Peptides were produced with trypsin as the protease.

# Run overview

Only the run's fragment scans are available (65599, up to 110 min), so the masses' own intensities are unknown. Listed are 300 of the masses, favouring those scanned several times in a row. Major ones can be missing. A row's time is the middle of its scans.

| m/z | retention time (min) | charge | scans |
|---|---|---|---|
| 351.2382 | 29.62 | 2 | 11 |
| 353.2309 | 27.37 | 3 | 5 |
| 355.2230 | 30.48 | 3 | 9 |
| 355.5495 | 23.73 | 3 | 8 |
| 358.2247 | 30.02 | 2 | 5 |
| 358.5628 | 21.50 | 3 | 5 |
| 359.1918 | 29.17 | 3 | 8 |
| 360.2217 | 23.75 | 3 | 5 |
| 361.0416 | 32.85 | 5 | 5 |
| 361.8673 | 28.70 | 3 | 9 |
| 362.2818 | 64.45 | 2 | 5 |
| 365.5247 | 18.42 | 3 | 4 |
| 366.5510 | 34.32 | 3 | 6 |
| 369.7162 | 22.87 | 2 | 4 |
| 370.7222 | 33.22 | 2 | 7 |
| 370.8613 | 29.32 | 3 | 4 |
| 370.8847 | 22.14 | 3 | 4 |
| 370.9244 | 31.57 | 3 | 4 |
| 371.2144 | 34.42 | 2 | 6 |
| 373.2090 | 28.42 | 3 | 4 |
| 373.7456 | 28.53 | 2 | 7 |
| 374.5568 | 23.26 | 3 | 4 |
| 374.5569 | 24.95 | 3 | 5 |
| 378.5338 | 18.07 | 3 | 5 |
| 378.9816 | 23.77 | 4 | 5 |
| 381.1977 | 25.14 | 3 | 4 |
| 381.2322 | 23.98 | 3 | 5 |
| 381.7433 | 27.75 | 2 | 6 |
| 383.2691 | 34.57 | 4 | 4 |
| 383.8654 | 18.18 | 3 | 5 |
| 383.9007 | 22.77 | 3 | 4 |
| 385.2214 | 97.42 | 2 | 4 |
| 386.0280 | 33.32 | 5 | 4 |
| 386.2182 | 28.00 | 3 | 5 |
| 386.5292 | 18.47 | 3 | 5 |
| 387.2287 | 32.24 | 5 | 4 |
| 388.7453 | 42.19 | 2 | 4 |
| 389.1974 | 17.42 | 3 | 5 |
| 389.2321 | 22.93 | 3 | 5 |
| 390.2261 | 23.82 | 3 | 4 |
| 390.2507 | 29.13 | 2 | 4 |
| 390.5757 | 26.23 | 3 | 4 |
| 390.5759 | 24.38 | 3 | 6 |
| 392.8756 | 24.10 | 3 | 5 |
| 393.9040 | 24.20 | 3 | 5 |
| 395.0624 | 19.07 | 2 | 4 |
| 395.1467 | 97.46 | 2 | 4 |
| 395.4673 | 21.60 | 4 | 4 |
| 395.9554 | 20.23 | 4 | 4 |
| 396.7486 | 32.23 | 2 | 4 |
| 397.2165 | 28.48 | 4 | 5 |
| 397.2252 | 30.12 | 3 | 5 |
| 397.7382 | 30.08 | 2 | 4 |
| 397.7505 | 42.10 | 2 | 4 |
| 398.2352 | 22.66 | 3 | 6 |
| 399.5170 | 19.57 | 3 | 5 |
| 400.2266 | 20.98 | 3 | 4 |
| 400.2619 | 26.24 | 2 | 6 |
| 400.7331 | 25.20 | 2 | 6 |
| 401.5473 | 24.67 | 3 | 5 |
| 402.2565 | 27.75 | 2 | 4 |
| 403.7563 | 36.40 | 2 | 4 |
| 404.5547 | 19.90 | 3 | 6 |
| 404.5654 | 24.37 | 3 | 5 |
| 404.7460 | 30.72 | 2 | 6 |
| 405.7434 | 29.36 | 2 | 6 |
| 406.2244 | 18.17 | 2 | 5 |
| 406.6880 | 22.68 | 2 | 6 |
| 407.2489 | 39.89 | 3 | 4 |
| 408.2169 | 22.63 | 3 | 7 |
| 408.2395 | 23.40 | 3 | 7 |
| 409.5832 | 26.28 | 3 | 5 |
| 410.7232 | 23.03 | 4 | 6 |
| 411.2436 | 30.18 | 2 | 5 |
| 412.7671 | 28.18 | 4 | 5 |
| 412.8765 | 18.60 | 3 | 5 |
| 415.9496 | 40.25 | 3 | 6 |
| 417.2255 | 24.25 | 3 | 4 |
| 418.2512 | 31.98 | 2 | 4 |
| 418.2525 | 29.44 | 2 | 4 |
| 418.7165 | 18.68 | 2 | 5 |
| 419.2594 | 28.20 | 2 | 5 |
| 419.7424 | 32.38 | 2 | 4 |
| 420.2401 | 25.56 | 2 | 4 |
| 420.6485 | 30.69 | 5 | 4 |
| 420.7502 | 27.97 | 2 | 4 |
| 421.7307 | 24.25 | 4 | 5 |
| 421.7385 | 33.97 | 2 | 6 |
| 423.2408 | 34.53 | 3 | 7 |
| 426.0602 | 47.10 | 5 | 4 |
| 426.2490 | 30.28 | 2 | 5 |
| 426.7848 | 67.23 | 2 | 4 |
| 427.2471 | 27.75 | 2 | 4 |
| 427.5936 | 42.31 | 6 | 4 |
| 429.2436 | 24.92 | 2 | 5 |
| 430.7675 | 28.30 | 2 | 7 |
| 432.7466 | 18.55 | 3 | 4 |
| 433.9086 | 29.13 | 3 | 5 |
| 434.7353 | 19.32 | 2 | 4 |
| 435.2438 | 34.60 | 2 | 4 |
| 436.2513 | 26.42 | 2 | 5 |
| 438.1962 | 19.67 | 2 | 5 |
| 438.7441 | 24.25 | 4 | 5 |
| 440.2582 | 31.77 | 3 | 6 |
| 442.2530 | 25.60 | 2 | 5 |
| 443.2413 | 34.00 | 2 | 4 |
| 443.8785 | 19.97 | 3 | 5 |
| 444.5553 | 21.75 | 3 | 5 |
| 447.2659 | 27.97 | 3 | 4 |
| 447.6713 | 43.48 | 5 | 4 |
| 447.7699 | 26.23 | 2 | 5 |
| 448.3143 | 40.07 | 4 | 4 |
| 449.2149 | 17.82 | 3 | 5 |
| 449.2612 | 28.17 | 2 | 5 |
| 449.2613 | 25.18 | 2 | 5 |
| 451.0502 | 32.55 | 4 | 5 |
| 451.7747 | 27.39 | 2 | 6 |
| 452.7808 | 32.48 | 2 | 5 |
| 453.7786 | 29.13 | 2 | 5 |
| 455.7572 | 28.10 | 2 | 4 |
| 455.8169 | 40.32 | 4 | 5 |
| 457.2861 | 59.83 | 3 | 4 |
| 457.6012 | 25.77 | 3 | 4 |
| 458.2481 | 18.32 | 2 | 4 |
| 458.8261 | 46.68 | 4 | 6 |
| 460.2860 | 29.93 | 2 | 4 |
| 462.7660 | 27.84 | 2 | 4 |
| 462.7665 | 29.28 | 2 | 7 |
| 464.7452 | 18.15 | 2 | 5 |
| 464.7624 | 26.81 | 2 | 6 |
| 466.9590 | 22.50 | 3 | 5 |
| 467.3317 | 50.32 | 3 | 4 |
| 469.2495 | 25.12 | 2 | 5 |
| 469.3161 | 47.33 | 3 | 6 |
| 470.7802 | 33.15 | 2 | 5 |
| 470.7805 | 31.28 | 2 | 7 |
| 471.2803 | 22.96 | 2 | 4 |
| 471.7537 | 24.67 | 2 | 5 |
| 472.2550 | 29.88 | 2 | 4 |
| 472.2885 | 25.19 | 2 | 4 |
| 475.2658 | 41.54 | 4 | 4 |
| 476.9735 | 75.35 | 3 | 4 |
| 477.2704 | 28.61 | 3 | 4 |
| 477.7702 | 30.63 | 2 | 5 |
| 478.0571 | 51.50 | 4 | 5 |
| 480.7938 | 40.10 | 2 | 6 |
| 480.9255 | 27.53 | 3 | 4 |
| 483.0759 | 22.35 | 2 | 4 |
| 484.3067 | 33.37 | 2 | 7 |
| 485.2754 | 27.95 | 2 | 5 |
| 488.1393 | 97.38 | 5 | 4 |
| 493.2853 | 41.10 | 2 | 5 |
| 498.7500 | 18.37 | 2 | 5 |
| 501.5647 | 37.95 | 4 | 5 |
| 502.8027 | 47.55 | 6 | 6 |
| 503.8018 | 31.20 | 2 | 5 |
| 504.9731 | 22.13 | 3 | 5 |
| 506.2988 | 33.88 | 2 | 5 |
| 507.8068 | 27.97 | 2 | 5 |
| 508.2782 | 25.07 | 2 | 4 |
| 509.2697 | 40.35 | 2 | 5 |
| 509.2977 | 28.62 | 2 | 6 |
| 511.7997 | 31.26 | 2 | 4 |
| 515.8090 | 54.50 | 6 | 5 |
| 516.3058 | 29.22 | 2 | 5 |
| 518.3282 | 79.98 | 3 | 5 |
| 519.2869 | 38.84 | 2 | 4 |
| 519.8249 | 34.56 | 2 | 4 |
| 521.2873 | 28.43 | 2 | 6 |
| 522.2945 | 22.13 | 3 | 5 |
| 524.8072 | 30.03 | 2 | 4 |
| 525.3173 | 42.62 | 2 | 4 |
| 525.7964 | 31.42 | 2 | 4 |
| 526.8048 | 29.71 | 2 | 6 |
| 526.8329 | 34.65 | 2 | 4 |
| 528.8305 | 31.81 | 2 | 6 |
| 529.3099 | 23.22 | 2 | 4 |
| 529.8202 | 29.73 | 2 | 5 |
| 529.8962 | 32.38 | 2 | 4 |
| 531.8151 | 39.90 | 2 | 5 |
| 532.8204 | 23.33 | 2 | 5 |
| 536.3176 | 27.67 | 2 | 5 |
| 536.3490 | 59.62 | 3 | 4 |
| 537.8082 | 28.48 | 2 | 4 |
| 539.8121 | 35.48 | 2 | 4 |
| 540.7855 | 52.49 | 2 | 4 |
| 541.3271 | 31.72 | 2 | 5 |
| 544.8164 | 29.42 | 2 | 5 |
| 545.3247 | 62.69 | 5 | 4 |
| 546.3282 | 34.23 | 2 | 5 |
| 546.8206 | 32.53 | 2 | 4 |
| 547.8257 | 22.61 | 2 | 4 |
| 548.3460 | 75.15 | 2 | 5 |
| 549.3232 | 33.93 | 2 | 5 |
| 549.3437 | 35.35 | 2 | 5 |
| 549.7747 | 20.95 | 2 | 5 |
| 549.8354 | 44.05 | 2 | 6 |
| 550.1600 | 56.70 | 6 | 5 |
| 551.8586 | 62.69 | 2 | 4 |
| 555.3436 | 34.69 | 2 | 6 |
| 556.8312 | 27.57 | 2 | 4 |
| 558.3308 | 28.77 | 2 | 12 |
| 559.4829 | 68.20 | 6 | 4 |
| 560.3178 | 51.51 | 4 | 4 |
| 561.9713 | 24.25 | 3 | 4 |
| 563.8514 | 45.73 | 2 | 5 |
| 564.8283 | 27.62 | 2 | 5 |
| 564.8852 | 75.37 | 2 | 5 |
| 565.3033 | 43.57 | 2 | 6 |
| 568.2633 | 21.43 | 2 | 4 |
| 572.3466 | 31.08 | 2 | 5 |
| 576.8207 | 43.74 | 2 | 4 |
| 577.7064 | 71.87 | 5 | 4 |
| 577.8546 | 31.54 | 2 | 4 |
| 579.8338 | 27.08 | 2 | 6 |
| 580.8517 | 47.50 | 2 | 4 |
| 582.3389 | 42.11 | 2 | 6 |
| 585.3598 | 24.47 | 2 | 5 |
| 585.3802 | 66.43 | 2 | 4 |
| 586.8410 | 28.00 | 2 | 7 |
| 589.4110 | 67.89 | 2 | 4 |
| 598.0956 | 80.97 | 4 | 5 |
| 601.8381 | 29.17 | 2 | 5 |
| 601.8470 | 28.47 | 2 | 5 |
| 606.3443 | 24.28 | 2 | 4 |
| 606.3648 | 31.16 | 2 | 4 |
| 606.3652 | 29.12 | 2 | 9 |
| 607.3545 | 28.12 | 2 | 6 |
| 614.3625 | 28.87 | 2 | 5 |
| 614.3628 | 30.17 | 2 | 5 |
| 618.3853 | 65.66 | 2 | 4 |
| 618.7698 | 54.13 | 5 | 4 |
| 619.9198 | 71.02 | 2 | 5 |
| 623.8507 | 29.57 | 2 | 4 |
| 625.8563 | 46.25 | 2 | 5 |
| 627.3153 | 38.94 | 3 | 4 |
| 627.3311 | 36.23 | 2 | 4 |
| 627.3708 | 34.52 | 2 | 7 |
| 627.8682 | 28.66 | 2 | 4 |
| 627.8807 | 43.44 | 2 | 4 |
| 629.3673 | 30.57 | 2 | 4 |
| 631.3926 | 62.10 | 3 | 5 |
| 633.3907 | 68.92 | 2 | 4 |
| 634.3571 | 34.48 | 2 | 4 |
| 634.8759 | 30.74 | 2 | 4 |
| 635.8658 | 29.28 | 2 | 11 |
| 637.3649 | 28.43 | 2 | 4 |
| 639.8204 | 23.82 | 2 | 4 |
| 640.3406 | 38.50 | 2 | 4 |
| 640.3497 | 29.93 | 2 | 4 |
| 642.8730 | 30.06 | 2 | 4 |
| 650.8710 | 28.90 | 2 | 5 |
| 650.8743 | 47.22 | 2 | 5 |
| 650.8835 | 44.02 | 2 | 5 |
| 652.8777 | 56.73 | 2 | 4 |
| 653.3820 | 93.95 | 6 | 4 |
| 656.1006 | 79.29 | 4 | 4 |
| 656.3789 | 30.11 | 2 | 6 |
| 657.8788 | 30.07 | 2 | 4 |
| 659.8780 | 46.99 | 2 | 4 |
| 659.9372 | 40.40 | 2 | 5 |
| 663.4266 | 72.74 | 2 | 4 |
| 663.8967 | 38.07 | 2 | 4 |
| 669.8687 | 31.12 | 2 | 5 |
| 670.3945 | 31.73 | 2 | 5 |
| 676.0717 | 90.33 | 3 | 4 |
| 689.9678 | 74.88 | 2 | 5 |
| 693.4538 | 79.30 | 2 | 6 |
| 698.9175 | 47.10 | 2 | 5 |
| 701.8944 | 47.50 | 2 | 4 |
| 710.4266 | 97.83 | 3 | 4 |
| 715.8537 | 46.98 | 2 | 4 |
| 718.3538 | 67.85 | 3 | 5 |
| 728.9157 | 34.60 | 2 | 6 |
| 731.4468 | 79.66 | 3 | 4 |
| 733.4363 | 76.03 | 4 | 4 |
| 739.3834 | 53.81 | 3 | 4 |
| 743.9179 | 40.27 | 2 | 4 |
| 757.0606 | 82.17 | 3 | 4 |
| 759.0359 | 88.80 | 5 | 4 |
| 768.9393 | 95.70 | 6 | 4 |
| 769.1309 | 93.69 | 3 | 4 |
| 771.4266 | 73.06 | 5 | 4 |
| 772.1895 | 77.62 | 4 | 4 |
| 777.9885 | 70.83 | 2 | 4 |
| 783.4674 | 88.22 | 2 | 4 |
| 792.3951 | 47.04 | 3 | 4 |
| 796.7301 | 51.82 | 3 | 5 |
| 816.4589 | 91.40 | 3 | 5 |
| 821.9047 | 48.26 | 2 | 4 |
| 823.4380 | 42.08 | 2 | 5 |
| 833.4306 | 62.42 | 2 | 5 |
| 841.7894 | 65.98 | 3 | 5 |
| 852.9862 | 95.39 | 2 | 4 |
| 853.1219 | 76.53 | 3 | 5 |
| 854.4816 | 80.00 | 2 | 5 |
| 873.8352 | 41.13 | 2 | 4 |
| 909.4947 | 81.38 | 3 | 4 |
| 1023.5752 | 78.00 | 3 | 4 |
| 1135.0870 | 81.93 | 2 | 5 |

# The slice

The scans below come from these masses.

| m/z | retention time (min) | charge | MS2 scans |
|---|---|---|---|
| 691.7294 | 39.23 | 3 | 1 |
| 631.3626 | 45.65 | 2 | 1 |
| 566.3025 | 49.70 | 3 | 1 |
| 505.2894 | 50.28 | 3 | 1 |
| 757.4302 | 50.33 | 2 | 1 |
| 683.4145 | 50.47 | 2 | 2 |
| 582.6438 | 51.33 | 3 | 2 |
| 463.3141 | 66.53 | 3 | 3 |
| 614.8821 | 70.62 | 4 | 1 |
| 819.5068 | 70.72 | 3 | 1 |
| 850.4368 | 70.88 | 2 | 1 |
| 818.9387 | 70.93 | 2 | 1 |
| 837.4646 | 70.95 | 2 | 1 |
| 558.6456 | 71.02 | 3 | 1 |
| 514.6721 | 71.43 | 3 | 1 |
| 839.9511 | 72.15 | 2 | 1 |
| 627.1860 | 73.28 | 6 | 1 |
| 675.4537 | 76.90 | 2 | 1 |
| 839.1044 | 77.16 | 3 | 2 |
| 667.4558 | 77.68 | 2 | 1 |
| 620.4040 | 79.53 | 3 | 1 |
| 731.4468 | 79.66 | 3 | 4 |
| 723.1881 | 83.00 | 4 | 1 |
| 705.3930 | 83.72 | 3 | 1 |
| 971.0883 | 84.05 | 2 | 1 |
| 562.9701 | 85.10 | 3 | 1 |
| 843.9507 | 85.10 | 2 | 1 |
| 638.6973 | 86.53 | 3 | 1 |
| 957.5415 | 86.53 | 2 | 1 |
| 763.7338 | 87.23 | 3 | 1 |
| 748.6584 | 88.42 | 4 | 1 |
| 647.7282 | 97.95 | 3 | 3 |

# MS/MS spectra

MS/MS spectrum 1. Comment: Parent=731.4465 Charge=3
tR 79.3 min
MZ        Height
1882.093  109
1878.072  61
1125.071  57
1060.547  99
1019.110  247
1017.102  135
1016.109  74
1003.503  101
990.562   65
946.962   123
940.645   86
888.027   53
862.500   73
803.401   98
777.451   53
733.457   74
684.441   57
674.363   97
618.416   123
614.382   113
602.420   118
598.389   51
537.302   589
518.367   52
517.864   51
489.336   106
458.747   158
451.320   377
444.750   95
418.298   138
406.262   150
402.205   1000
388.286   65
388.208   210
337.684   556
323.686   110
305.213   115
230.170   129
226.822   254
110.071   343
Annotation: [(305.213, "intact tag"), (418.298, "b1"), (451.320, "y1"), (489.336, "b2"), (602.420, "b3"), (733.457, "b4"), (862.500, "b5"), (888.027, "y10(2+)"), (940.645, "y3"), (990.562, "b6")]
Top candidate: [TMTpro]-LAIMEQYVGK[TMTpro]K[TMTpro], high, 99%

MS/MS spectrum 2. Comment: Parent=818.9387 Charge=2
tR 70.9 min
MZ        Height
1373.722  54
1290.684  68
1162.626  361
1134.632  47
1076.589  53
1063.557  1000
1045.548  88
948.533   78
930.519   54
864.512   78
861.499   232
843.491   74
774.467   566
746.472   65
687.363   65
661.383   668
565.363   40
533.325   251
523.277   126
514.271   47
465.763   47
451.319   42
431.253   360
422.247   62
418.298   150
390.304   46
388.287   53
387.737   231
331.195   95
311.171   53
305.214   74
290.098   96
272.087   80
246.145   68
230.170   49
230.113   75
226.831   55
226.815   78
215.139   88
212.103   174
Annotation: [(212.103, "int. QT-H2O"), (215.139, "int. TL"), (230.113, "int. QT"), (246.145, "y2"), (272.087, "int. SSD-H2O"), (290.098, "int. SSD"), (305.214, "intact tag"), (390.304, "a1"), (418.298, "b1"), (533.325, "b2"), (661.383, "b3"), (746.472, "a4"), (774.467, "b4"), (843.491, "b5-H2O"), (861.499, "b5"), (930.519, "b6-H2O"), (948.533, "b6"), (1045.548, "b7-H2O"), (1063.557, "b7"), (1134.632, "a8"), (1162.626, "b8"), (1290.684, "b9"), (1373.722, "b10-H2O")]
Top candidate: [TMTpro]-IDQLSSDVQTLN, high, 99%

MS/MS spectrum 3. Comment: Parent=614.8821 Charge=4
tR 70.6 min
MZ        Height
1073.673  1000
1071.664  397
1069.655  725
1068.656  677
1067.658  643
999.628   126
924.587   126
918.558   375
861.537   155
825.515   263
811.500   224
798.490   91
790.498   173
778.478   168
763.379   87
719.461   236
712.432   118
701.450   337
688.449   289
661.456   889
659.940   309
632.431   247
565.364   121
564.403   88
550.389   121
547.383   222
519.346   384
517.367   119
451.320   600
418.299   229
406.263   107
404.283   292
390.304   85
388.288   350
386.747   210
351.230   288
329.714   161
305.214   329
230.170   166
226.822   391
Annotation: [(305.214, "intact tag"), (406.263, "b1"), (451.320, "y1"), (519.346, "b2"), (547.383, "y4(2+)"), (564.403, "y2"), (632.431, "b3"), (659.940, "y6(2+)"), (661.456, "y3"), (688.449, "y7(2+)"), (701.450, "b4-H2O"), (719.461, "b4"), (790.498, "b5"), (798.490, "y9(2+)"), (861.537, "b6"), (918.558, "b7")]
Top candidate: [TMTpro]-TLLSAAGYGPQK[TMTpro]PLK[TMTpro], high, 99%

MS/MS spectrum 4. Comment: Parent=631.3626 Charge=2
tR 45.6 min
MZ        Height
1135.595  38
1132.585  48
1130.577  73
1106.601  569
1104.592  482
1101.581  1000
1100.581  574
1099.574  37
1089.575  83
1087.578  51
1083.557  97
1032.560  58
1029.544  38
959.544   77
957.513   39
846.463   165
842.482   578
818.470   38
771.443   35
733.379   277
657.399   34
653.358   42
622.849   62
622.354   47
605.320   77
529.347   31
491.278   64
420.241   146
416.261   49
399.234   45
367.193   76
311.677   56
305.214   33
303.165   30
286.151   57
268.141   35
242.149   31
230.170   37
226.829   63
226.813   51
Annotation: [(286.151, "y2-NH3"), (305.214, "intact tag"), (399.234, "y3-NH3"), (416.261, "y3"), (420.241, "b1"), (491.278, "b2"), (529.347, "y4"), (605.320, "b3"), (622.354, "precursor-H2O(2+)"), (622.849, "precursor-NH3(2+)"), (657.399, "y5"), (733.379, "b4"), (771.443, "y6"), (818.470, "a5"), (842.482, "y7"), (846.463, "b5"), (959.544, "b6")]
Top candidate: [TMTpro]-DANQILQR, high, 99%

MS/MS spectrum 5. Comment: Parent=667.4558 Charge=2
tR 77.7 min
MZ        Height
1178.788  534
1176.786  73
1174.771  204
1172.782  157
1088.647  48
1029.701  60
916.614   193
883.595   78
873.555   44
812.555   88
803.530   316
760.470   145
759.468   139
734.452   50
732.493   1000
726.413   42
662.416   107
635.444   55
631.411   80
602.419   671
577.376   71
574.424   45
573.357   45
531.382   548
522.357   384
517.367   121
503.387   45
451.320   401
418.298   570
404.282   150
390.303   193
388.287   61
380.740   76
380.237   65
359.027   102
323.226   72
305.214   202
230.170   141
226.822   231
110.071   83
Annotation: [(305.214, "intact tag"), (390.303, "a1"), (418.298, "b1"), (451.320, "y1"), (503.387, "a2"), (522.357, "y2"), (531.382, "b2"), (574.424, "a3"), (602.419, "b3"), (635.444, "y3"), (732.493, "y4"), (803.530, "y5"), (812.555, "b5"), (883.595, "b6"), (916.614, "y6")]
Top candidate: [TMTpro]-LLAPLAK[TMTpro], high, 99%

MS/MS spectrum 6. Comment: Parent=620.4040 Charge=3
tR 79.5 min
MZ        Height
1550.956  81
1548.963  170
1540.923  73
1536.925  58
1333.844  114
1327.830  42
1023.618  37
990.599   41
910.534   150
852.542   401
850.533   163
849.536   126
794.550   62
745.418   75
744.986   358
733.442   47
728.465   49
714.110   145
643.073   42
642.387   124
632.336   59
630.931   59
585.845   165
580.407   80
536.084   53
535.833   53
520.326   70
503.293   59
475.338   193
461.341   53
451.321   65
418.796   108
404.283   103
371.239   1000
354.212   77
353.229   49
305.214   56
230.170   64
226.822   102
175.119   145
Annotation: [(175.119, "y1"), (305.214, "intact tag"), (353.229, "y3-H2O"), (354.212, "y3-NH3"), (371.239, "y3"), (404.283, "b1"), (418.796, "b2(2+)"), (475.338, "b3(2+)"), (580.407, "b5(2+)"), (630.931, "b6(2+)"), (728.465, "y10(2+)"), (744.986, "b8(2+)"), (910.534, "y8"), (1023.618, "y9")]
Top candidate: [TMTpro]-VK[TMTpro]LPLTLDPVR, high, 99%

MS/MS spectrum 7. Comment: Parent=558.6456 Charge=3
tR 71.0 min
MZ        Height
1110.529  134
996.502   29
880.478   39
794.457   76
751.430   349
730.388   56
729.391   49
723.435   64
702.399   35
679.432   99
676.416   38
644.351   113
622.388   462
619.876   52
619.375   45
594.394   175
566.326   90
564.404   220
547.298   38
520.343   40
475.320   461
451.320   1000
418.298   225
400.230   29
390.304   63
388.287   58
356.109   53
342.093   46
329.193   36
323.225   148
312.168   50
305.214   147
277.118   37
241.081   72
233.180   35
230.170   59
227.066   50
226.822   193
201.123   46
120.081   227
Annotation: [(120.081, "imm(F)"), (277.118, "int. FE"), (305.214, "intact tag"), (390.304, "a1"), (418.298, "b1"), (451.320, "y1"), (475.320, "b2"), (564.404, "y2"), (594.394, "a3"), (622.388, "b3"), (679.432, "y3"), (723.435, "a4"), (751.430, "b4"), (794.457, "y4"), (880.478, "b5"), (1110.529, "b7")]
Top candidate: [TMTpro]-LGFEEDDLK[TMTpro], high, 99%

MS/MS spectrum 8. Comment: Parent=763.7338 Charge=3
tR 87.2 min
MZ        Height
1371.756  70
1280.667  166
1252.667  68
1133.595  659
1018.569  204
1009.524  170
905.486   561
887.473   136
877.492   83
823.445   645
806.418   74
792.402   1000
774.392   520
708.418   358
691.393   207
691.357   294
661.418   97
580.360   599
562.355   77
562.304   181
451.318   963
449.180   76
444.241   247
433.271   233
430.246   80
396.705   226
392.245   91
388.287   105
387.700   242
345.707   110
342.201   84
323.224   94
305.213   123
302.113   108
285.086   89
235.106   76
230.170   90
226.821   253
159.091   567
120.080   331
Annotation: [(120.080, "imm(F)"), (159.091, "imm(W)"), (302.113, "int. WD"), (305.213, "intact tag"), (342.201, "int. ILD"), (345.707, "y3-H2O(2+)"), (433.271, "b1"), (449.180, "int. DFW"), (451.318, "y1"), (562.355, "y2-H2O"), (580.360, "y2"), (691.357, "b3"), (691.393, "y3-NH3"), (708.418, "y3"), (774.392, "b4-H2O"), (792.402, "b4"), (806.418, "y4-NH3"), (823.445, "y4"), (877.492, "a5"), (887.473, "b5-H2O"), (905.486, "b5"), (1009.524, "y5"), (1018.569, "b6"), (1133.595, "b7"), (1252.667, "a8"), (1280.667, "b8")]
Top candidate: [TMTpro]-QEETILDFWDQEK[TMTpro], high, 99%

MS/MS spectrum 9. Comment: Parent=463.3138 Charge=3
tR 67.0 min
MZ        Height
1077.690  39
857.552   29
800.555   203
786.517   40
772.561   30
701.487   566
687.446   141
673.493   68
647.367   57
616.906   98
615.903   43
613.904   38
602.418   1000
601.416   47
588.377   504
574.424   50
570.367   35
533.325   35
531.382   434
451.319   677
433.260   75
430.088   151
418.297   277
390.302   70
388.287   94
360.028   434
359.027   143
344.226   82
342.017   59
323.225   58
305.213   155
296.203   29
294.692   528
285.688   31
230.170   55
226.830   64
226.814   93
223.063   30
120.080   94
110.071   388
Annotation: [(110.071, "imm(H)"), (294.692, "y2(2+)"), (305.213, "intact tag"), (344.226, "y3(2+)"), (390.302, "a1"), (418.297, "b1"), (451.319, "y1"), (531.382, "b2"), (570.367, "y2-H2O"), (574.424, "a3"), (588.377, "y2"), (602.418, "b3"), (673.493, "a4"), (687.446, "y3"), (701.487, "b4"), (772.561, "a5"), (786.517, "y4"), (800.555, "b5"), (857.552, "y5")]
Top candidate: [TMTpro]-LLAVVHK[TMTpro], high, 99%

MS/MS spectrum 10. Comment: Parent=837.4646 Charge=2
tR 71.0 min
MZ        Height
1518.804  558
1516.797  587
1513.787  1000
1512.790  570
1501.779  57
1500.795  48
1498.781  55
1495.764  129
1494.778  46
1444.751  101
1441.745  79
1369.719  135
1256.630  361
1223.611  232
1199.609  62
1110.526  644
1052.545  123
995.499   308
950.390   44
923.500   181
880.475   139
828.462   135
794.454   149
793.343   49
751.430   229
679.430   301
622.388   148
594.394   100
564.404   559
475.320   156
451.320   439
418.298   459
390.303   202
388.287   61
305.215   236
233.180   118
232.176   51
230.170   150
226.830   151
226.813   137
The same neutral mass as scan 7, at another charge and at about the same time. Recurring here: scan 7's b3, b4, b5, b7, y1, y2, y3 and y4.
Annotation: [(305.215, "intact tag"), (390.303, "a1"), (418.298, "b1"), (451.320, "y1"), (475.320, "b2"), (564.404, "y2"), (594.394, "a3"), (622.388, "b3"), (679.430, "y3"), (751.430, "b4"), (794.454, "y4"), (828.462, "precursor-H2O(2+)"), (880.475, "b5"), (923.500, "y5"), (995.499, "b6"), (1052.545, "y6"), (1110.526, "b7"), (1199.609, "y7"), (1223.611, "b8"), (1256.630, "y8")]
Top candidate: [TMTpro]-LGFEEDDLK[TMTpro], high, 99%

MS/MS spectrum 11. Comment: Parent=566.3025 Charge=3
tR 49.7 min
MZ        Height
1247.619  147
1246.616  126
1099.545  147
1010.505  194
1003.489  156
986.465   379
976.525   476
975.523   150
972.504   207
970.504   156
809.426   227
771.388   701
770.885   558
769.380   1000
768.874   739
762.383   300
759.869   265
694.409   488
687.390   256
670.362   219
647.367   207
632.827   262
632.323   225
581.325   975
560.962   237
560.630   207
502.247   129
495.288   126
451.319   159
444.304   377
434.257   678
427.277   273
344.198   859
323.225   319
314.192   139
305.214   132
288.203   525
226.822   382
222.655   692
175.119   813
Annotation: [(175.119, "y1"), (222.655, "y3(2+)"), (305.214, "intact tag"), (314.192, "y2-NH3"), (344.198, "y5(2+)"), (427.277, "y3-NH3"), (434.257, "b1"), (444.304, "y3"), (502.247, "y8(2+)"), (560.630, "precursor-NH3(3+)"), (560.962, "precursor-NH3(3+) 13C"), (581.325, "b2"), (632.323, "y10(2+)"), (632.827, "y10(2+) 13C"), (670.362, "y5-NH3"), (687.390, "y5"), (694.409, "b3"), (986.465, "y8-NH3"), (1003.489, "y8"), (1010.505, "b6"), (1099.545, "y9-NH3"), (1246.616, "y10-NH3"), (1247.619, "y10-NH3 13C")]
Top candidate: [TMTpro]-EFLSNDQDIRR, high, 99%

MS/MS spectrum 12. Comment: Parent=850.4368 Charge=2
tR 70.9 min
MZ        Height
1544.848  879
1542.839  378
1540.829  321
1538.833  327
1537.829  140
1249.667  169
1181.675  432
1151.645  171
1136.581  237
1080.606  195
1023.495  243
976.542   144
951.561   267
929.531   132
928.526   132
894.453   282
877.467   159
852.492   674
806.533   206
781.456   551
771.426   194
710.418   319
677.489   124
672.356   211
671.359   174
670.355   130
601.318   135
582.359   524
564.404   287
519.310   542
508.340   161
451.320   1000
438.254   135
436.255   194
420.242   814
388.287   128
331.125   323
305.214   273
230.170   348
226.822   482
Annotation: [(305.214, "intact tag"), (331.125, "b3"), (451.320, "y1"), (582.359, "y2"), (710.418, "y3"), (781.456, "y4"), (852.492, "y5"), (951.561, "y6"), (1080.606, "y7"), (1151.645, "y8")]
Top candidate: TNDFAAEVAAQMK[TMTpro], high, 99%

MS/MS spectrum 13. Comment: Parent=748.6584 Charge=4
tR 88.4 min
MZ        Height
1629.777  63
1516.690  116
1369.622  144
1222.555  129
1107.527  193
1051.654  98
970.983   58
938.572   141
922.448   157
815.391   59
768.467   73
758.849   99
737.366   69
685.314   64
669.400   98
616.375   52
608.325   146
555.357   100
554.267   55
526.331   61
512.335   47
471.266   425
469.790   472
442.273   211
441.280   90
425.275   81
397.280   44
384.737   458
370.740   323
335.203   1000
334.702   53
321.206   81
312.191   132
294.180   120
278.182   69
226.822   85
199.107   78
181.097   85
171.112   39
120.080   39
Annotation: [(120.080, "imm(F)"), (171.112, "int. LG"), (181.097, "int. PT-H2O"), (199.107, "int. PT"), (278.182, "b2(2+)"), (294.180, "int. LPT-H2O"), (312.191, "int. LPT"), (335.203, "b3(2+)"), (384.737, "b4(2+)"), (425.275, "int. LPTI"), (441.280, "b5(2+)"), (442.273, "b1"), (469.790, "b6(2+)"), (471.266, "y4"), (526.331, "b7(2+)"), (554.267, "y10(2+)"), (555.357, "b2"), (608.325, "y5"), (616.375, "b9-H2O(2+)"), (669.400, "b3"), (685.314, "y12(2+)"), (737.366, "y6"), (758.849, "y13(2+)"), (768.467, "b4"), (815.391, "y14(2+)"), (922.448, "y8"), (938.572, "b6"), (970.983, "y17(2+)"), (1051.654, "b7"), (1107.527, "y10"), (1222.555, "y11"), (1369.622, "y12"), (1516.690, "y13"), (1629.777, "y14")]
Top candidate: [TMTpro]-HLNVLGLPTILFFDGQGQEHPQAR, high, 99%

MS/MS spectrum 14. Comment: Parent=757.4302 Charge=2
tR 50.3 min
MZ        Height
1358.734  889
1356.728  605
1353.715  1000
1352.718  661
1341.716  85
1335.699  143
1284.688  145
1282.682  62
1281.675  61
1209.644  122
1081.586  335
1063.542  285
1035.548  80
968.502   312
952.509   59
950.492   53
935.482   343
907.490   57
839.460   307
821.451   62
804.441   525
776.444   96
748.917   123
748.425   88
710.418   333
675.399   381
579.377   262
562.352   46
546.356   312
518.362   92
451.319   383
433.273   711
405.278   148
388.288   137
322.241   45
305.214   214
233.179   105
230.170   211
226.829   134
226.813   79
Annotation: [(305.214, "intact tag"), (405.278, "a1"), (433.273, "b1"), (451.319, "y1"), (518.362, "a2"), (546.356, "b2"), (562.352, "y2-NH3"), (579.377, "y2"), (675.399, "b3"), (710.418, "y3"), (748.425, "precursor-H2O(2+)"), (748.917, "precursor-NH3(2+)"), (776.444, "a4"), (804.441, "b4"), (821.451, "y4-H2O"), (839.460, "y4"), (907.490, "a5"), (935.482, "b5"), (950.492, "y5-H2O"), (968.502, "y5"), (1035.548, "a6"), (1063.542, "b6"), (1081.586, "y6")]
Top candidate: [TMTpro]-QIEEMQK[TMTpro], high, 99%

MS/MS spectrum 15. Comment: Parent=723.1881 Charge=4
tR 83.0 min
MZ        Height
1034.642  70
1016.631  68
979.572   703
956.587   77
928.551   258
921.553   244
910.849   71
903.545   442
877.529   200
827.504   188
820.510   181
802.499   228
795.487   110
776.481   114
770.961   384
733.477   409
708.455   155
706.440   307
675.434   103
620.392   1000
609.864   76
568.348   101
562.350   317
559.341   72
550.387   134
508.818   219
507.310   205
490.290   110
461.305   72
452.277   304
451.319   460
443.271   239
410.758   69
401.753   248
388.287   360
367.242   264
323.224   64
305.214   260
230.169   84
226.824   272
Annotation: [(305.214, "intact tag"), (451.319, "y1"), (490.290, "y7(2+)"), (507.310, "b2"), (550.387, "y2"), (562.350, "int. EK[TMTpro]"), (620.392, "b3"), (675.434, "int. LEK[TMTpro]"), (706.440, "y8(2+)"), (708.455, "y4"), (733.477, "b4"), (770.961, "y9(2+)"), (776.481, "int. TLEK[TMTpro]"), (795.487, "y5"), (802.499, "b5-H2O"), (820.510, "b5"), (827.504, "y10(2+)"), (903.545, "b6-H2O"), (921.553, "b6"), (928.551, "y12(2+)"), (979.572, "y7"), (1016.631, "b7-H2O"), (1034.642, "b7")]
Top candidate: [TMTpro]-TTIISTITTLEK[TMTpro]PSSGTVK[TMTpro], high, 99%

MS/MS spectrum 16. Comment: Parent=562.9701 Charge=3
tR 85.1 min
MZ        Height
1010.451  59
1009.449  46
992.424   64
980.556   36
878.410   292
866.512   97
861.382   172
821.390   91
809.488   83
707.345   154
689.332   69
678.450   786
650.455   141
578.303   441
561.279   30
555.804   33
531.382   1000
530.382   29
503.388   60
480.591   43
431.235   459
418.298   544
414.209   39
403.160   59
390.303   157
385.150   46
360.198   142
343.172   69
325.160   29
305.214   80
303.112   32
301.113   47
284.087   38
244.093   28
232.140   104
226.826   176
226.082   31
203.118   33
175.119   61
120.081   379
Annotation: [(120.081, "imm(F)"), (175.119, "y1"), (226.082, "int. NE-H2O"), (232.140, "y2"), (244.093, "int. NE"), (301.113, "int. GNE"), (303.112, "int. MGN"), (305.214, "intact tag"), (343.172, "y3-NH3"), (360.198, "y3"), (390.303, "a1"), (414.209, "y4-NH3"), (418.298, "b1"), (431.235, "y4"), (503.388, "a2"), (531.382, "b2"), (561.279, "y5-NH3"), (578.303, "y5"), (650.455, "a3"), (678.450, "b3"), (689.332, "y6-H2O"), (707.345, "y6"), (809.488, "b4"), (821.390, "y7"), (861.382, "y8-NH3"), (866.512, "b5"), (878.410, "y8"), (980.556, "b6"), (992.424, "y9-NH3"), (1009.449, "y9")]
Top candidate: [TMTpro]-LLFMGNEFAQGR, high, 99%

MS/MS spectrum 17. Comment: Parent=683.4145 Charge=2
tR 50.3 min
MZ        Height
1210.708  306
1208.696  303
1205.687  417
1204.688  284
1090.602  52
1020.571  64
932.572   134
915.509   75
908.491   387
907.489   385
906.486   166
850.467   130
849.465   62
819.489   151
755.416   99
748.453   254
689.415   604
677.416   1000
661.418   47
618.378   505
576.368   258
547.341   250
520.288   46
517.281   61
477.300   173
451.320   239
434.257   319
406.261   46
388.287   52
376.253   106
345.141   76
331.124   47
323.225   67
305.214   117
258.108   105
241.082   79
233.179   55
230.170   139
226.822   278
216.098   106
Annotation: [(305.214, "intact tag"), (406.261, "a1"), (434.257, "b1"), (451.320, "y1"), (547.341, "b2"), (618.378, "b3"), (661.418, "a4"), (677.416, "y3"), (689.415, "b4"), (748.453, "y4"), (819.489, "y5"), (915.509, "b6"), (932.572, "y6")]
Top candidate: [TMTpro]-ELAAPEK[TMTpro], high, 98%

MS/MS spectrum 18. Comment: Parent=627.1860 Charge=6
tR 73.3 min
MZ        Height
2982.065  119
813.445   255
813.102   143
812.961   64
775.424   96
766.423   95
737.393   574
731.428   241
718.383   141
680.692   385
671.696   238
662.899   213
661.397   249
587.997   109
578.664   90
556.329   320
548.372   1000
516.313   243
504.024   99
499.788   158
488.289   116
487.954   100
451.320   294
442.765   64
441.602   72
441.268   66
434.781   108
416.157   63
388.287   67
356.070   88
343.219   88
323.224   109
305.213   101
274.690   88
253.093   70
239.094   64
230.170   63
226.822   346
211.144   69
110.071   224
Annotation: [(110.071, "imm(H)"), (211.144, "int. PL"), (253.093, "int. HD"), (274.690, "y2(2+)"), (305.213, "intact tag"), (343.219, "y3(2+)"), (416.157, "int. YHD"), (434.781, "b2(2+)"), (441.268, "y9(3+)"), (441.602, "y9(3+) 13C"), (442.765, "y5(2+)"), (451.320, "y1"), (487.954, "b7(3+)"), (488.289, "b7(3+) 13C"), (499.788, "y6(2+)"), (516.313, "b3(2+)"), (548.372, "y2"), (556.329, "y7(2+)"), (587.997, "b9(3+)"), (661.397, "y9(2+)"), (662.899, "b6(2+)"), (680.692, "b11(3+)"), (718.383, "b12(3+)"), (731.428, "b7(2+)"), (737.393, "b13(3+)"), (766.423, "y17(3+)"), (812.961, "b8(2+)"), (813.102, "b15(3+)")]
Top candidate: [TMTpro]-MK[TMTpro]YPPVHYHDYLGLNPLLNAQHPK[TMTpro], high, 99%

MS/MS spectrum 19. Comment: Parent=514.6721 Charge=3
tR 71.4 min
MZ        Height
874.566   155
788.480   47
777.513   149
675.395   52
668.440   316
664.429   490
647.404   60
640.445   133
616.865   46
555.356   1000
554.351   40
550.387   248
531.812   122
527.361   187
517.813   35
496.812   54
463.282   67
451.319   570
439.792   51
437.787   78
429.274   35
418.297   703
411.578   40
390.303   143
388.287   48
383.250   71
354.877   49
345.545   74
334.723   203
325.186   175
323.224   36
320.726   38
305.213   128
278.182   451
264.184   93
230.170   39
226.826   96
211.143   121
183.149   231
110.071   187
Annotation: [(110.071, "imm(H)"), (183.149, "int. LP-CO"), (211.143, "int. LP"), (278.182, "b2(2+)"), (305.213, "intact tag"), (325.186, "int. PLN"), (334.723, "b3(2+)"), (383.250, "b4(2+)"), (390.303, "a1"), (418.297, "b1"), (429.274, "y5-NH3(2+)"), (437.787, "y5(2+)"), (439.792, "b5(2+)"), (451.319, "y1"), (496.812, "b6(2+)"), (527.361, "a2"), (550.387, "y2"), (555.356, "b2"), (640.445, "a3"), (647.404, "y3-NH3"), (664.429, "y3"), (668.440, "b3"), (777.513, "y4"), (874.566, "y5")]
Top candidate: [TMTpro]-IHLPLNVK[TMTpro], high, 99%

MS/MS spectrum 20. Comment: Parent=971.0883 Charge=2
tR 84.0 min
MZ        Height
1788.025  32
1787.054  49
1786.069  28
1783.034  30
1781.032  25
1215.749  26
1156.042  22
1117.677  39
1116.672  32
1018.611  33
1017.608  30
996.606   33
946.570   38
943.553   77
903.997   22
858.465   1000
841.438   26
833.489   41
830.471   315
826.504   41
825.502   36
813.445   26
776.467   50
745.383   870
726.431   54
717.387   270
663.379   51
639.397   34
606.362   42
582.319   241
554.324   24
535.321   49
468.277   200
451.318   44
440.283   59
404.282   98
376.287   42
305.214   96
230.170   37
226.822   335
Annotation: [(305.214, "intact tag"), (376.287, "a1"), (404.282, "b1"), (451.318, "y1"), (535.321, "b2"), (606.362, "b3"), (639.397, "y3"), (663.379, "b4"), (726.431, "y4"), (776.467, "b5"), (825.502, "y5"), (833.489, "b6"), (946.570, "b7"), (1017.608, "b8"), (1018.611, "b8 13C"), (1116.672, "b9"), (1117.677, "b9 13C"), (1215.749, "b10")]
Top candidate: [TMTpro]-VMAGLGIAVVSTSK[TMTpro], fairly high, 90%

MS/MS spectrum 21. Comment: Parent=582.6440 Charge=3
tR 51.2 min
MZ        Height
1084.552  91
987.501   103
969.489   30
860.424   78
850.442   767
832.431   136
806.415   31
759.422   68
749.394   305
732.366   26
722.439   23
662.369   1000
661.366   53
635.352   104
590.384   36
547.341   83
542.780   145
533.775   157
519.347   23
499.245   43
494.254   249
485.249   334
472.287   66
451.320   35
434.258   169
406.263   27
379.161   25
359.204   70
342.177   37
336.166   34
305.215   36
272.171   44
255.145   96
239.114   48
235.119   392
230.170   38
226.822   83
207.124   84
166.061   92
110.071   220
Annotation: [(110.071, "imm(H)"), (207.124, "int. PH-CO"), (235.119, "int. PH"), (239.114, "int. HT"), (255.145, "y2-NH3"), (272.171, "y2"), (305.215, "intact tag"), (336.166, "int. PHT"), (342.177, "y3-NH3"), (359.204, "y3"), (379.161, "int. TNY"), (406.263, "a1"), (434.258, "b1"), (472.287, "y4"), (485.249, "y8-H2O(2+)"), (494.254, "y8(2+)"), (519.347, "a2"), (533.775, "y9-H2O(2+)"), (542.780, "y9(2+)"), (547.341, "b2"), (635.352, "y5"), (662.369, "b3"), (732.366, "y6-NH3"), (749.394, "y6"), (759.422, "b4"), (832.431, "y7-H2O"), (850.442, "y7"), (969.489, "y8-H2O"), (987.501, "y8"), (1084.552, "y9")]
Top candidate: [TMTpro]-EIDPHTNYLSPR, high, 99%

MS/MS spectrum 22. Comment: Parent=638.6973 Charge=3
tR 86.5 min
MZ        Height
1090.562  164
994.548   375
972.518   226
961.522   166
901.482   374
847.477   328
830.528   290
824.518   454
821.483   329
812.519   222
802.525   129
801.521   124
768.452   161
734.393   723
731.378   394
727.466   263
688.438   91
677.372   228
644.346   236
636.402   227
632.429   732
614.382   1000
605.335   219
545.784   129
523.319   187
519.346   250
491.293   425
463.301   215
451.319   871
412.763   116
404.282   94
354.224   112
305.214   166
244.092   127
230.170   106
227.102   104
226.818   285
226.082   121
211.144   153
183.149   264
Annotation: [(183.149, "int. PL-CO"), (211.144, "int. PL"), (226.082, "int. NE-H2O"), (227.102, "int. EP"), (244.092, "int. NE"), (305.214, "intact tag"), (412.763, "y4(2+)"), (451.319, "y1"), (463.301, "a1"), (491.293, "b1"), (614.382, "y2"), (677.372, "b2"), (727.466, "y3"), (734.393, "b3"), (824.518, "y4"), (847.477, "b4"), (961.522, "b5"), (1090.562, "b6")]
Top candidate: [TMTpro]-WWGLNEPLYK[TMTpro], high, 99%

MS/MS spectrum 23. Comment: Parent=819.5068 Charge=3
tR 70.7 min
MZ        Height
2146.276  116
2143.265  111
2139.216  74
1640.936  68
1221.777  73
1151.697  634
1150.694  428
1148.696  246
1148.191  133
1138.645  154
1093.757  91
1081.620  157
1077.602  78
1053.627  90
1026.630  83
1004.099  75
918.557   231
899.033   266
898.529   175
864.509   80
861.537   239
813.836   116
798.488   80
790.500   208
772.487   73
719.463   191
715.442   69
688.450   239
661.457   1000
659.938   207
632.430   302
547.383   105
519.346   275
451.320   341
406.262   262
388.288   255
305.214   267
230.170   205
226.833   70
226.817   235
The same neutral mass as scan 3, in a different charge state and at about the same time. Shared peaks include scan 3's b6, b7, y1, y3, y4(2+), y6(2+), y7(2+) and y9(2+).
Annotation: [(305.214, "intact tag"), (406.262, "b1"), (451.320, "y1"), (519.346, "b2"), (547.383, "y4(2+)"), (632.430, "b3"), (659.938, "y6(2+)"), (661.457, "y3"), (688.450, "y7(2+)"), (715.442, "int. GPQK[TMTpro]"), (719.463, "b4"), (772.487, "b5-H2O"), (790.500, "b5"), (798.488, "y9(2+)"), (813.836, "precursor-NH3(3+)"), (861.537, "b6"), (898.529, "b12(2+)"), (899.033, "b12(2+) 13C"), (918.557, "b7"), (1053.627, "a8"), (1081.620, "b8"), (1093.757, "y4"), (1138.645, "b9")]
Top candidate: [TMTpro]-TLLSAAGYGPQK[TMTpro]PLK[TMTpro], high, 99%

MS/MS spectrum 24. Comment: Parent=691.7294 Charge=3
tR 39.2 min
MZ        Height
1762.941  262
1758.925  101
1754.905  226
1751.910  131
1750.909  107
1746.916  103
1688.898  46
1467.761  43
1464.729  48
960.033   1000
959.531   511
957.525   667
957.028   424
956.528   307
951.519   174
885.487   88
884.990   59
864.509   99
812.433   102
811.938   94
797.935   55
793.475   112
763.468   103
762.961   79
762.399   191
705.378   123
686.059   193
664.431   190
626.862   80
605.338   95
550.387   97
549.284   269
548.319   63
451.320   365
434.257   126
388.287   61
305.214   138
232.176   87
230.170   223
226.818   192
Annotation: [(305.214, "intact tag"), (434.257, "b1"), (451.320, "y1"), (548.319, "b4(2+)"), (549.284, "b2"), (550.387, "y2"), (605.338, "b5(2+)"), (664.431, "y3"), (686.059, "precursor-NH3(3+)"), (705.378, "b7(2+)"), (762.399, "b8(2+)"), (762.961, "y8(2+)"), (763.468, "y8(2+) 13C"), (793.475, "y4"), (811.938, "b9(2+)"), (812.433, "b9(2+) 13C"), (864.509, "y5")]
Top candidate: [TMTpro]-EDNK[TMTpro]NAENVK[TMTpro], high, 99%

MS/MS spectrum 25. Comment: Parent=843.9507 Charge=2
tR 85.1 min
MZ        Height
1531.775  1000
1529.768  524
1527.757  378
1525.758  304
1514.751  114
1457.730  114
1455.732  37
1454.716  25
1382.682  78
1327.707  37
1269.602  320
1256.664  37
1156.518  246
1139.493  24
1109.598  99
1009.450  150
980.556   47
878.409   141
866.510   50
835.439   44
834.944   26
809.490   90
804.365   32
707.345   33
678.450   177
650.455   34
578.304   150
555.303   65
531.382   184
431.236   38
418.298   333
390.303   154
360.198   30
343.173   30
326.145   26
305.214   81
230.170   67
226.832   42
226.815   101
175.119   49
Same neutral mass as scan 16, in a different charge state and at about the same time. The peaks in common include that scan's b6, y1, y3, y4, y5, y6, y8 and y9.
Annotation: [(175.119, "y1"), (305.214, "intact tag"), (343.173, "y3-NH3"), (360.198, "y3"), (390.303, "a1"), (418.298, "b1"), (431.236, "y4"), (531.382, "b2"), (578.304, "y5"), (650.455, "a3"), (678.450, "b3"), (707.345, "y6"), (804.365, "y7-NH3"), (809.490, "b4"), (834.944, "precursor-H2O(2+)"), (835.439, "precursor-NH3(2+)"), (866.510, "b5"), (878.409, "y8"), (980.556, "b6"), (1009.450, "y9"), (1109.598, "b7"), (1139.493, "y10-NH3"), (1156.518, "y10"), (1256.664, "b8"), (1269.602, "y11"), (1327.707, "b9")]
Top candidate: [TMTpro]-LLFMGNEFAQGR, high, 99%

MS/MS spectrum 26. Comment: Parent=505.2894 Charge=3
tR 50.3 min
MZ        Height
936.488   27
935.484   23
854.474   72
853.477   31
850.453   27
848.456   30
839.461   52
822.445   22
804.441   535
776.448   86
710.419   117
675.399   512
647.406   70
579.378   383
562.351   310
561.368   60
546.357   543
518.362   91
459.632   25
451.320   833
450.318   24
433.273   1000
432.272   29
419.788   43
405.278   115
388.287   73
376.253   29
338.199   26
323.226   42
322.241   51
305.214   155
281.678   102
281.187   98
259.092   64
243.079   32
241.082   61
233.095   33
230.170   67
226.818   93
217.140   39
Same neutral mass as scan 14, in a different charge state and at about the same time. The peaks in common include that scan's b2, b3, b4, b5, y1, y2, y3 and y4.
Annotation: [(241.082, "int. EE-H2O"), (259.092, "int. EE"), (281.678, "y2-NH3(2+)"), (305.214, "intact tag"), (405.278, "a1"), (433.273, "b1"), (451.320, "y1"), (518.362, "a2"), (546.357, "b2"), (561.368, "y2-H2O"), (562.351, "y2-NH3"), (579.378, "y2"), (647.406, "a3"), (675.399, "b3"), (710.419, "y3"), (776.448, "a4"), (804.441, "b4"), (839.461, "y4"), (935.484, "b5")]
Top candidate: [TMTpro]-QIEEMQK[TMTpro], high, 99%

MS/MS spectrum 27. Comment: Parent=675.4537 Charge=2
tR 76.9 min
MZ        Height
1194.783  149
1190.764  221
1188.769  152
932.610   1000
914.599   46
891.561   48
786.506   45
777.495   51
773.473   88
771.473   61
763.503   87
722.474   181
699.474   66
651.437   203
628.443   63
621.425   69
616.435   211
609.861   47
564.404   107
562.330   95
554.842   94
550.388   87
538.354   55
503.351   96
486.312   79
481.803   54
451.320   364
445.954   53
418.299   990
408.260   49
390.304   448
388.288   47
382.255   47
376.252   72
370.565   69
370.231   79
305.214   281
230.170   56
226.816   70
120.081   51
Annotation: [(305.214, "intact tag"), (390.304, "a1"), (418.299, "b1"), (451.320, "y1"), (564.404, "y2"), (651.437, "y3"), (699.474, "b4"), (722.474, "y4"), (786.506, "b5"), (914.599, "y6-H2O"), (932.610, "y6")]
Top candidate: [TMTpro]-IPLASLK[TMTpro], high, 98%
Probable co-eluting peptide: [TMTpro]-VVLFQAANANAAVK[TMTpro], 3+, precursor 675.41. Ions: b2 503.351, y2 550.388, b3 616.435, y3 621.425, b4 763.503, b5 891.561

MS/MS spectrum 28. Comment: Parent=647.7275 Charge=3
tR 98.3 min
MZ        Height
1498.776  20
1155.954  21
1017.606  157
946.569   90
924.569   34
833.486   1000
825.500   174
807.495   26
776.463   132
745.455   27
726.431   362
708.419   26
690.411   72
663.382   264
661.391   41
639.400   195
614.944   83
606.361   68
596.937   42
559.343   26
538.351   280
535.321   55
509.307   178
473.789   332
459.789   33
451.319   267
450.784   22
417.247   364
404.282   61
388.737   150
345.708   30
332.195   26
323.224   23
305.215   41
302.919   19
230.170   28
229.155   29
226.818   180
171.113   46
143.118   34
Same neutral mass as scan 20, in a different charge state, but 14 min later. Shared peaks include that scan's b5, b6, b7, b8, y1, y3, y4 and y5.
Annotation: [(143.118, "int. GL-CO"), (171.113, "int. GL"), (305.215, "intact tag"), (404.282, "b1"), (451.319, "y1"), (535.321, "b2"), (538.351, "y2"), (606.361, "b3"), (639.400, "y3"), (663.382, "b4"), (708.419, "y4-H2O"), (726.431, "y4"), (776.463, "b5"), (807.495, "y5-H2O"), (825.500, "y5"), (833.486, "b6"), (924.569, "y6"), (946.569, "b7"), (1017.606, "b8")]
Top candidate: [TMTpro]-VMAGLGIAVVSTSK[TMTpro], high, 99%

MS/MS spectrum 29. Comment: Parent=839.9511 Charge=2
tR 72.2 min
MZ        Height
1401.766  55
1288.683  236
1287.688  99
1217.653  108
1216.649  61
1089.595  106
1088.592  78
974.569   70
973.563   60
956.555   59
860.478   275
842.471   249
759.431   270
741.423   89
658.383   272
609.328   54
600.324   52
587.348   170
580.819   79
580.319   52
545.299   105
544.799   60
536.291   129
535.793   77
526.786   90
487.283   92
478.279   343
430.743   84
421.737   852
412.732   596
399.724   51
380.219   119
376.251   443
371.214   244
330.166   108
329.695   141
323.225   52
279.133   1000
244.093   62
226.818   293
Annotation: [(244.093, "int. DAG"), (279.133, "y2"), (330.166, "int. TID"), (376.251, "b1"), (587.348, "b3"), (658.383, "b4"), (741.423, "b5-H2O"), (759.431, "b5"), (842.471, "b6-H2O"), (860.478, "b6"), (973.563, "b7"), (974.569, "b7 13C"), (1088.592, "b8"), (1089.595, "b8 13C"), (1216.649, "b10"), (1287.688, "b11")]
Top candidate: [TMTpro]-APNATTIDAGAIPY, high, 99%

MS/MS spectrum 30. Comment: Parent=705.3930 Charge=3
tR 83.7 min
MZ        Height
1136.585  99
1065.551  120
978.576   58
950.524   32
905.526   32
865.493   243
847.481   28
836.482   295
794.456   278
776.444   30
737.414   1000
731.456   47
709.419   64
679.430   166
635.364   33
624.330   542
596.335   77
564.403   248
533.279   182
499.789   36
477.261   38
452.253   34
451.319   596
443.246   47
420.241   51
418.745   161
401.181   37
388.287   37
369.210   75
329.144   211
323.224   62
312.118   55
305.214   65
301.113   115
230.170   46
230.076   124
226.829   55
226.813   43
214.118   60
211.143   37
Annotation: [(214.118, "int. VN"), (230.076, "int. ND"), (301.113, "int. NDA"), (305.214, "intact tag"), (329.144, "int. VND"), (420.241, "b1"), (451.319, "y1"), (477.261, "b2"), (564.403, "y2"), (596.335, "a3"), (624.330, "b3"), (679.430, "y3"), (709.419, "a4"), (737.414, "b4"), (776.444, "y4-H2O"), (794.456, "y4"), (836.482, "b5"), (847.481, "y5-H2O"), (865.493, "y5"), (950.524, "b6"), (978.576, "y6"), (1065.551, "b7"), (1136.585, "b8")]
Top candidate: [TMTpro]-DGFIVNDALADDLK[TMTpro], high, 99%

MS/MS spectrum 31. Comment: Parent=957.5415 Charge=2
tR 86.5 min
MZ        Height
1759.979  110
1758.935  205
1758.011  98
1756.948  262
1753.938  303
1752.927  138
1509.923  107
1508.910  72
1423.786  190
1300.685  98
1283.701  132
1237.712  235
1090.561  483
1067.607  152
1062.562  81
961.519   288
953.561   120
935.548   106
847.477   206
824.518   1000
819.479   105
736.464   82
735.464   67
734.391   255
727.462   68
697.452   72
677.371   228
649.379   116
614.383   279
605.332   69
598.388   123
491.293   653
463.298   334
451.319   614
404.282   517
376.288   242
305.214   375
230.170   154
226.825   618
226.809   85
The same neutral mass as scan 22, in a different charge state and at about the same time. Recurring here: that scan's b3, b4, b5, b6, y1, y2, y3 and y4.
Annotation: [(305.214, "intact tag"), (451.319, "y1"), (463.298, "a1"), (491.293, "b1"), (614.383, "y2"), (649.379, "a2"), (677.371, "b2"), (727.462, "y3"), (734.391, "b3"), (819.479, "a4"), (824.518, "y4"), (847.477, "b4"), (935.548, "y5-H2O"), (953.561, "y5"), (961.519, "b5"), (1062.562, "a6"), (1067.607, "y6"), (1090.561, "b6"), (1237.712, "y8"), (1423.786, "y9")]
Top candidate: [TMTpro]-WWGLNEPLYK[TMTpro], high, 99%

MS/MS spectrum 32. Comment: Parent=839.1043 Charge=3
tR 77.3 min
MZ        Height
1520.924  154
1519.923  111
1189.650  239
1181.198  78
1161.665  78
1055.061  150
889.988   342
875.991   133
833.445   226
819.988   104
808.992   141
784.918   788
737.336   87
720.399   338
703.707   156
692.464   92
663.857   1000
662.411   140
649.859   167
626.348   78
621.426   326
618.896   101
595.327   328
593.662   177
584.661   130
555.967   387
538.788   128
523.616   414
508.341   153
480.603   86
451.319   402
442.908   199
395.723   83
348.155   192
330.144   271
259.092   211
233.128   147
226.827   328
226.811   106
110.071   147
Annotation: [(110.071, "imm(H)"), (259.092, "y2-H2O"), (330.144, "int. PYS-H2O"), (348.155, "int. PYS"), (395.723, "b4(2+)"), (538.788, "b7(2+)"), (595.327, "b8(2+)"), (663.857, "b9(2+)"), (720.399, "b10(2+)"), (737.336, "y6"), (784.918, "b11(2+)"), (833.445, "b12(2+)"), (889.988, "b13(2+)"), (1055.061, "b16-NH3(2+)"), (1189.650, "b8")]
Top candidate: [TMTpro]-VRDDANTLHIEPLPYSLEE, fairly high, 90%

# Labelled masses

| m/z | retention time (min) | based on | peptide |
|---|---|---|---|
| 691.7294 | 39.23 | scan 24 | [TMTpro]-EDNK[TMTpro]NAENVK[TMTpro] |
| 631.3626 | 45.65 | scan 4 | [TMTpro]-DANQILQR |
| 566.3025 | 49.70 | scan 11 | [TMTpro]-EFLSNDQDIRR |
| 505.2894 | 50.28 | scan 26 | [TMTpro]-QIEEMQK[TMTpro] |
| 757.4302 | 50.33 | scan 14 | [TMTpro]-QIEEMQK[TMTpro] |
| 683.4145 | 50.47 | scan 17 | [TMTpro]-ELAAPEK[TMTpro] |
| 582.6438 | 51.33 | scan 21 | [TMTpro]-EIDPHTNYLSPR |
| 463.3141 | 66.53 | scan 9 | [TMTpro]-LLAVVHK[TMTpro] |
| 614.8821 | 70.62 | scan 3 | [TMTpro]-TLLSAAGYGPQK[TMTpro]PLK[TMTpro] |
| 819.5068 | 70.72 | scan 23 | [TMTpro]-TLLSAAGYGPQK[TMTpro]PLK[TMTpro] |
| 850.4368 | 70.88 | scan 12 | TNDFAAEVAAQMK[TMTpro] |
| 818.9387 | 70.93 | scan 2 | [TMTpro]-IDQLSSDVQTLN |
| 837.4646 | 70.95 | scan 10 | [TMTpro]-LGFEEDDLK[TMTpro] |
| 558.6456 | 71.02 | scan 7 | [TMTpro]-LGFEEDDLK[TMTpro] |
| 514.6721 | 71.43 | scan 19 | [TMTpro]-IHLPLNVK[TMTpro] |
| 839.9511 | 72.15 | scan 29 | [TMTpro]-APNATTIDAGAIPY |
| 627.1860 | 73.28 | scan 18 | [TMTpro]-MK[TMTpro]YPPVHYHDYLGLNPLLNAQHPK[TMTpro] |
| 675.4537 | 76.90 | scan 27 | [TMTpro]-IPLASLK[TMTpro] |
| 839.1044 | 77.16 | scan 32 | [TMTpro]-VRDDANTLHIEPLPYSLEE |
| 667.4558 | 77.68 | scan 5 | [TMTpro]-LLAPLAK[TMTpro] |
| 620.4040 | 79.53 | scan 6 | [TMTpro]-VK[TMTpro]LPLTLDPVR |
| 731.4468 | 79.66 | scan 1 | [TMTpro]-LAIMEQYVGK[TMTpro]K[TMTpro] |
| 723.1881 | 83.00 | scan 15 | [TMTpro]-TTIISTITTLEK[TMTpro]PSSGTVK[TMTpro] |
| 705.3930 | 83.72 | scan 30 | [TMTpro]-DGFIVNDALADDLK[TMTpro] |
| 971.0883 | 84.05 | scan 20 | [TMTpro]-VMAGLGIAVVSTSK[TMTpro] |
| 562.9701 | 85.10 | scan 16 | [TMTpro]-LLFMGNEFAQGR |
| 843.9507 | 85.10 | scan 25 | [TMTpro]-LLFMGNEFAQGR |
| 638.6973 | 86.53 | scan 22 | [TMTpro]-WWGLNEPLYK[TMTpro] |
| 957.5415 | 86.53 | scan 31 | [TMTpro]-WWGLNEPLYK[TMTpro] |
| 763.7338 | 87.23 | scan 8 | [TMTpro]-QEETILDFWDQEK[TMTpro] |
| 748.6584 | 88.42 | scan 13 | [TMTpro]-HLNVLGLPTILFFDGQGQEHPQAR |
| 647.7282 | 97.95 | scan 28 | [TMTpro]-VMAGLGIAVVSTSK[TMTpro] |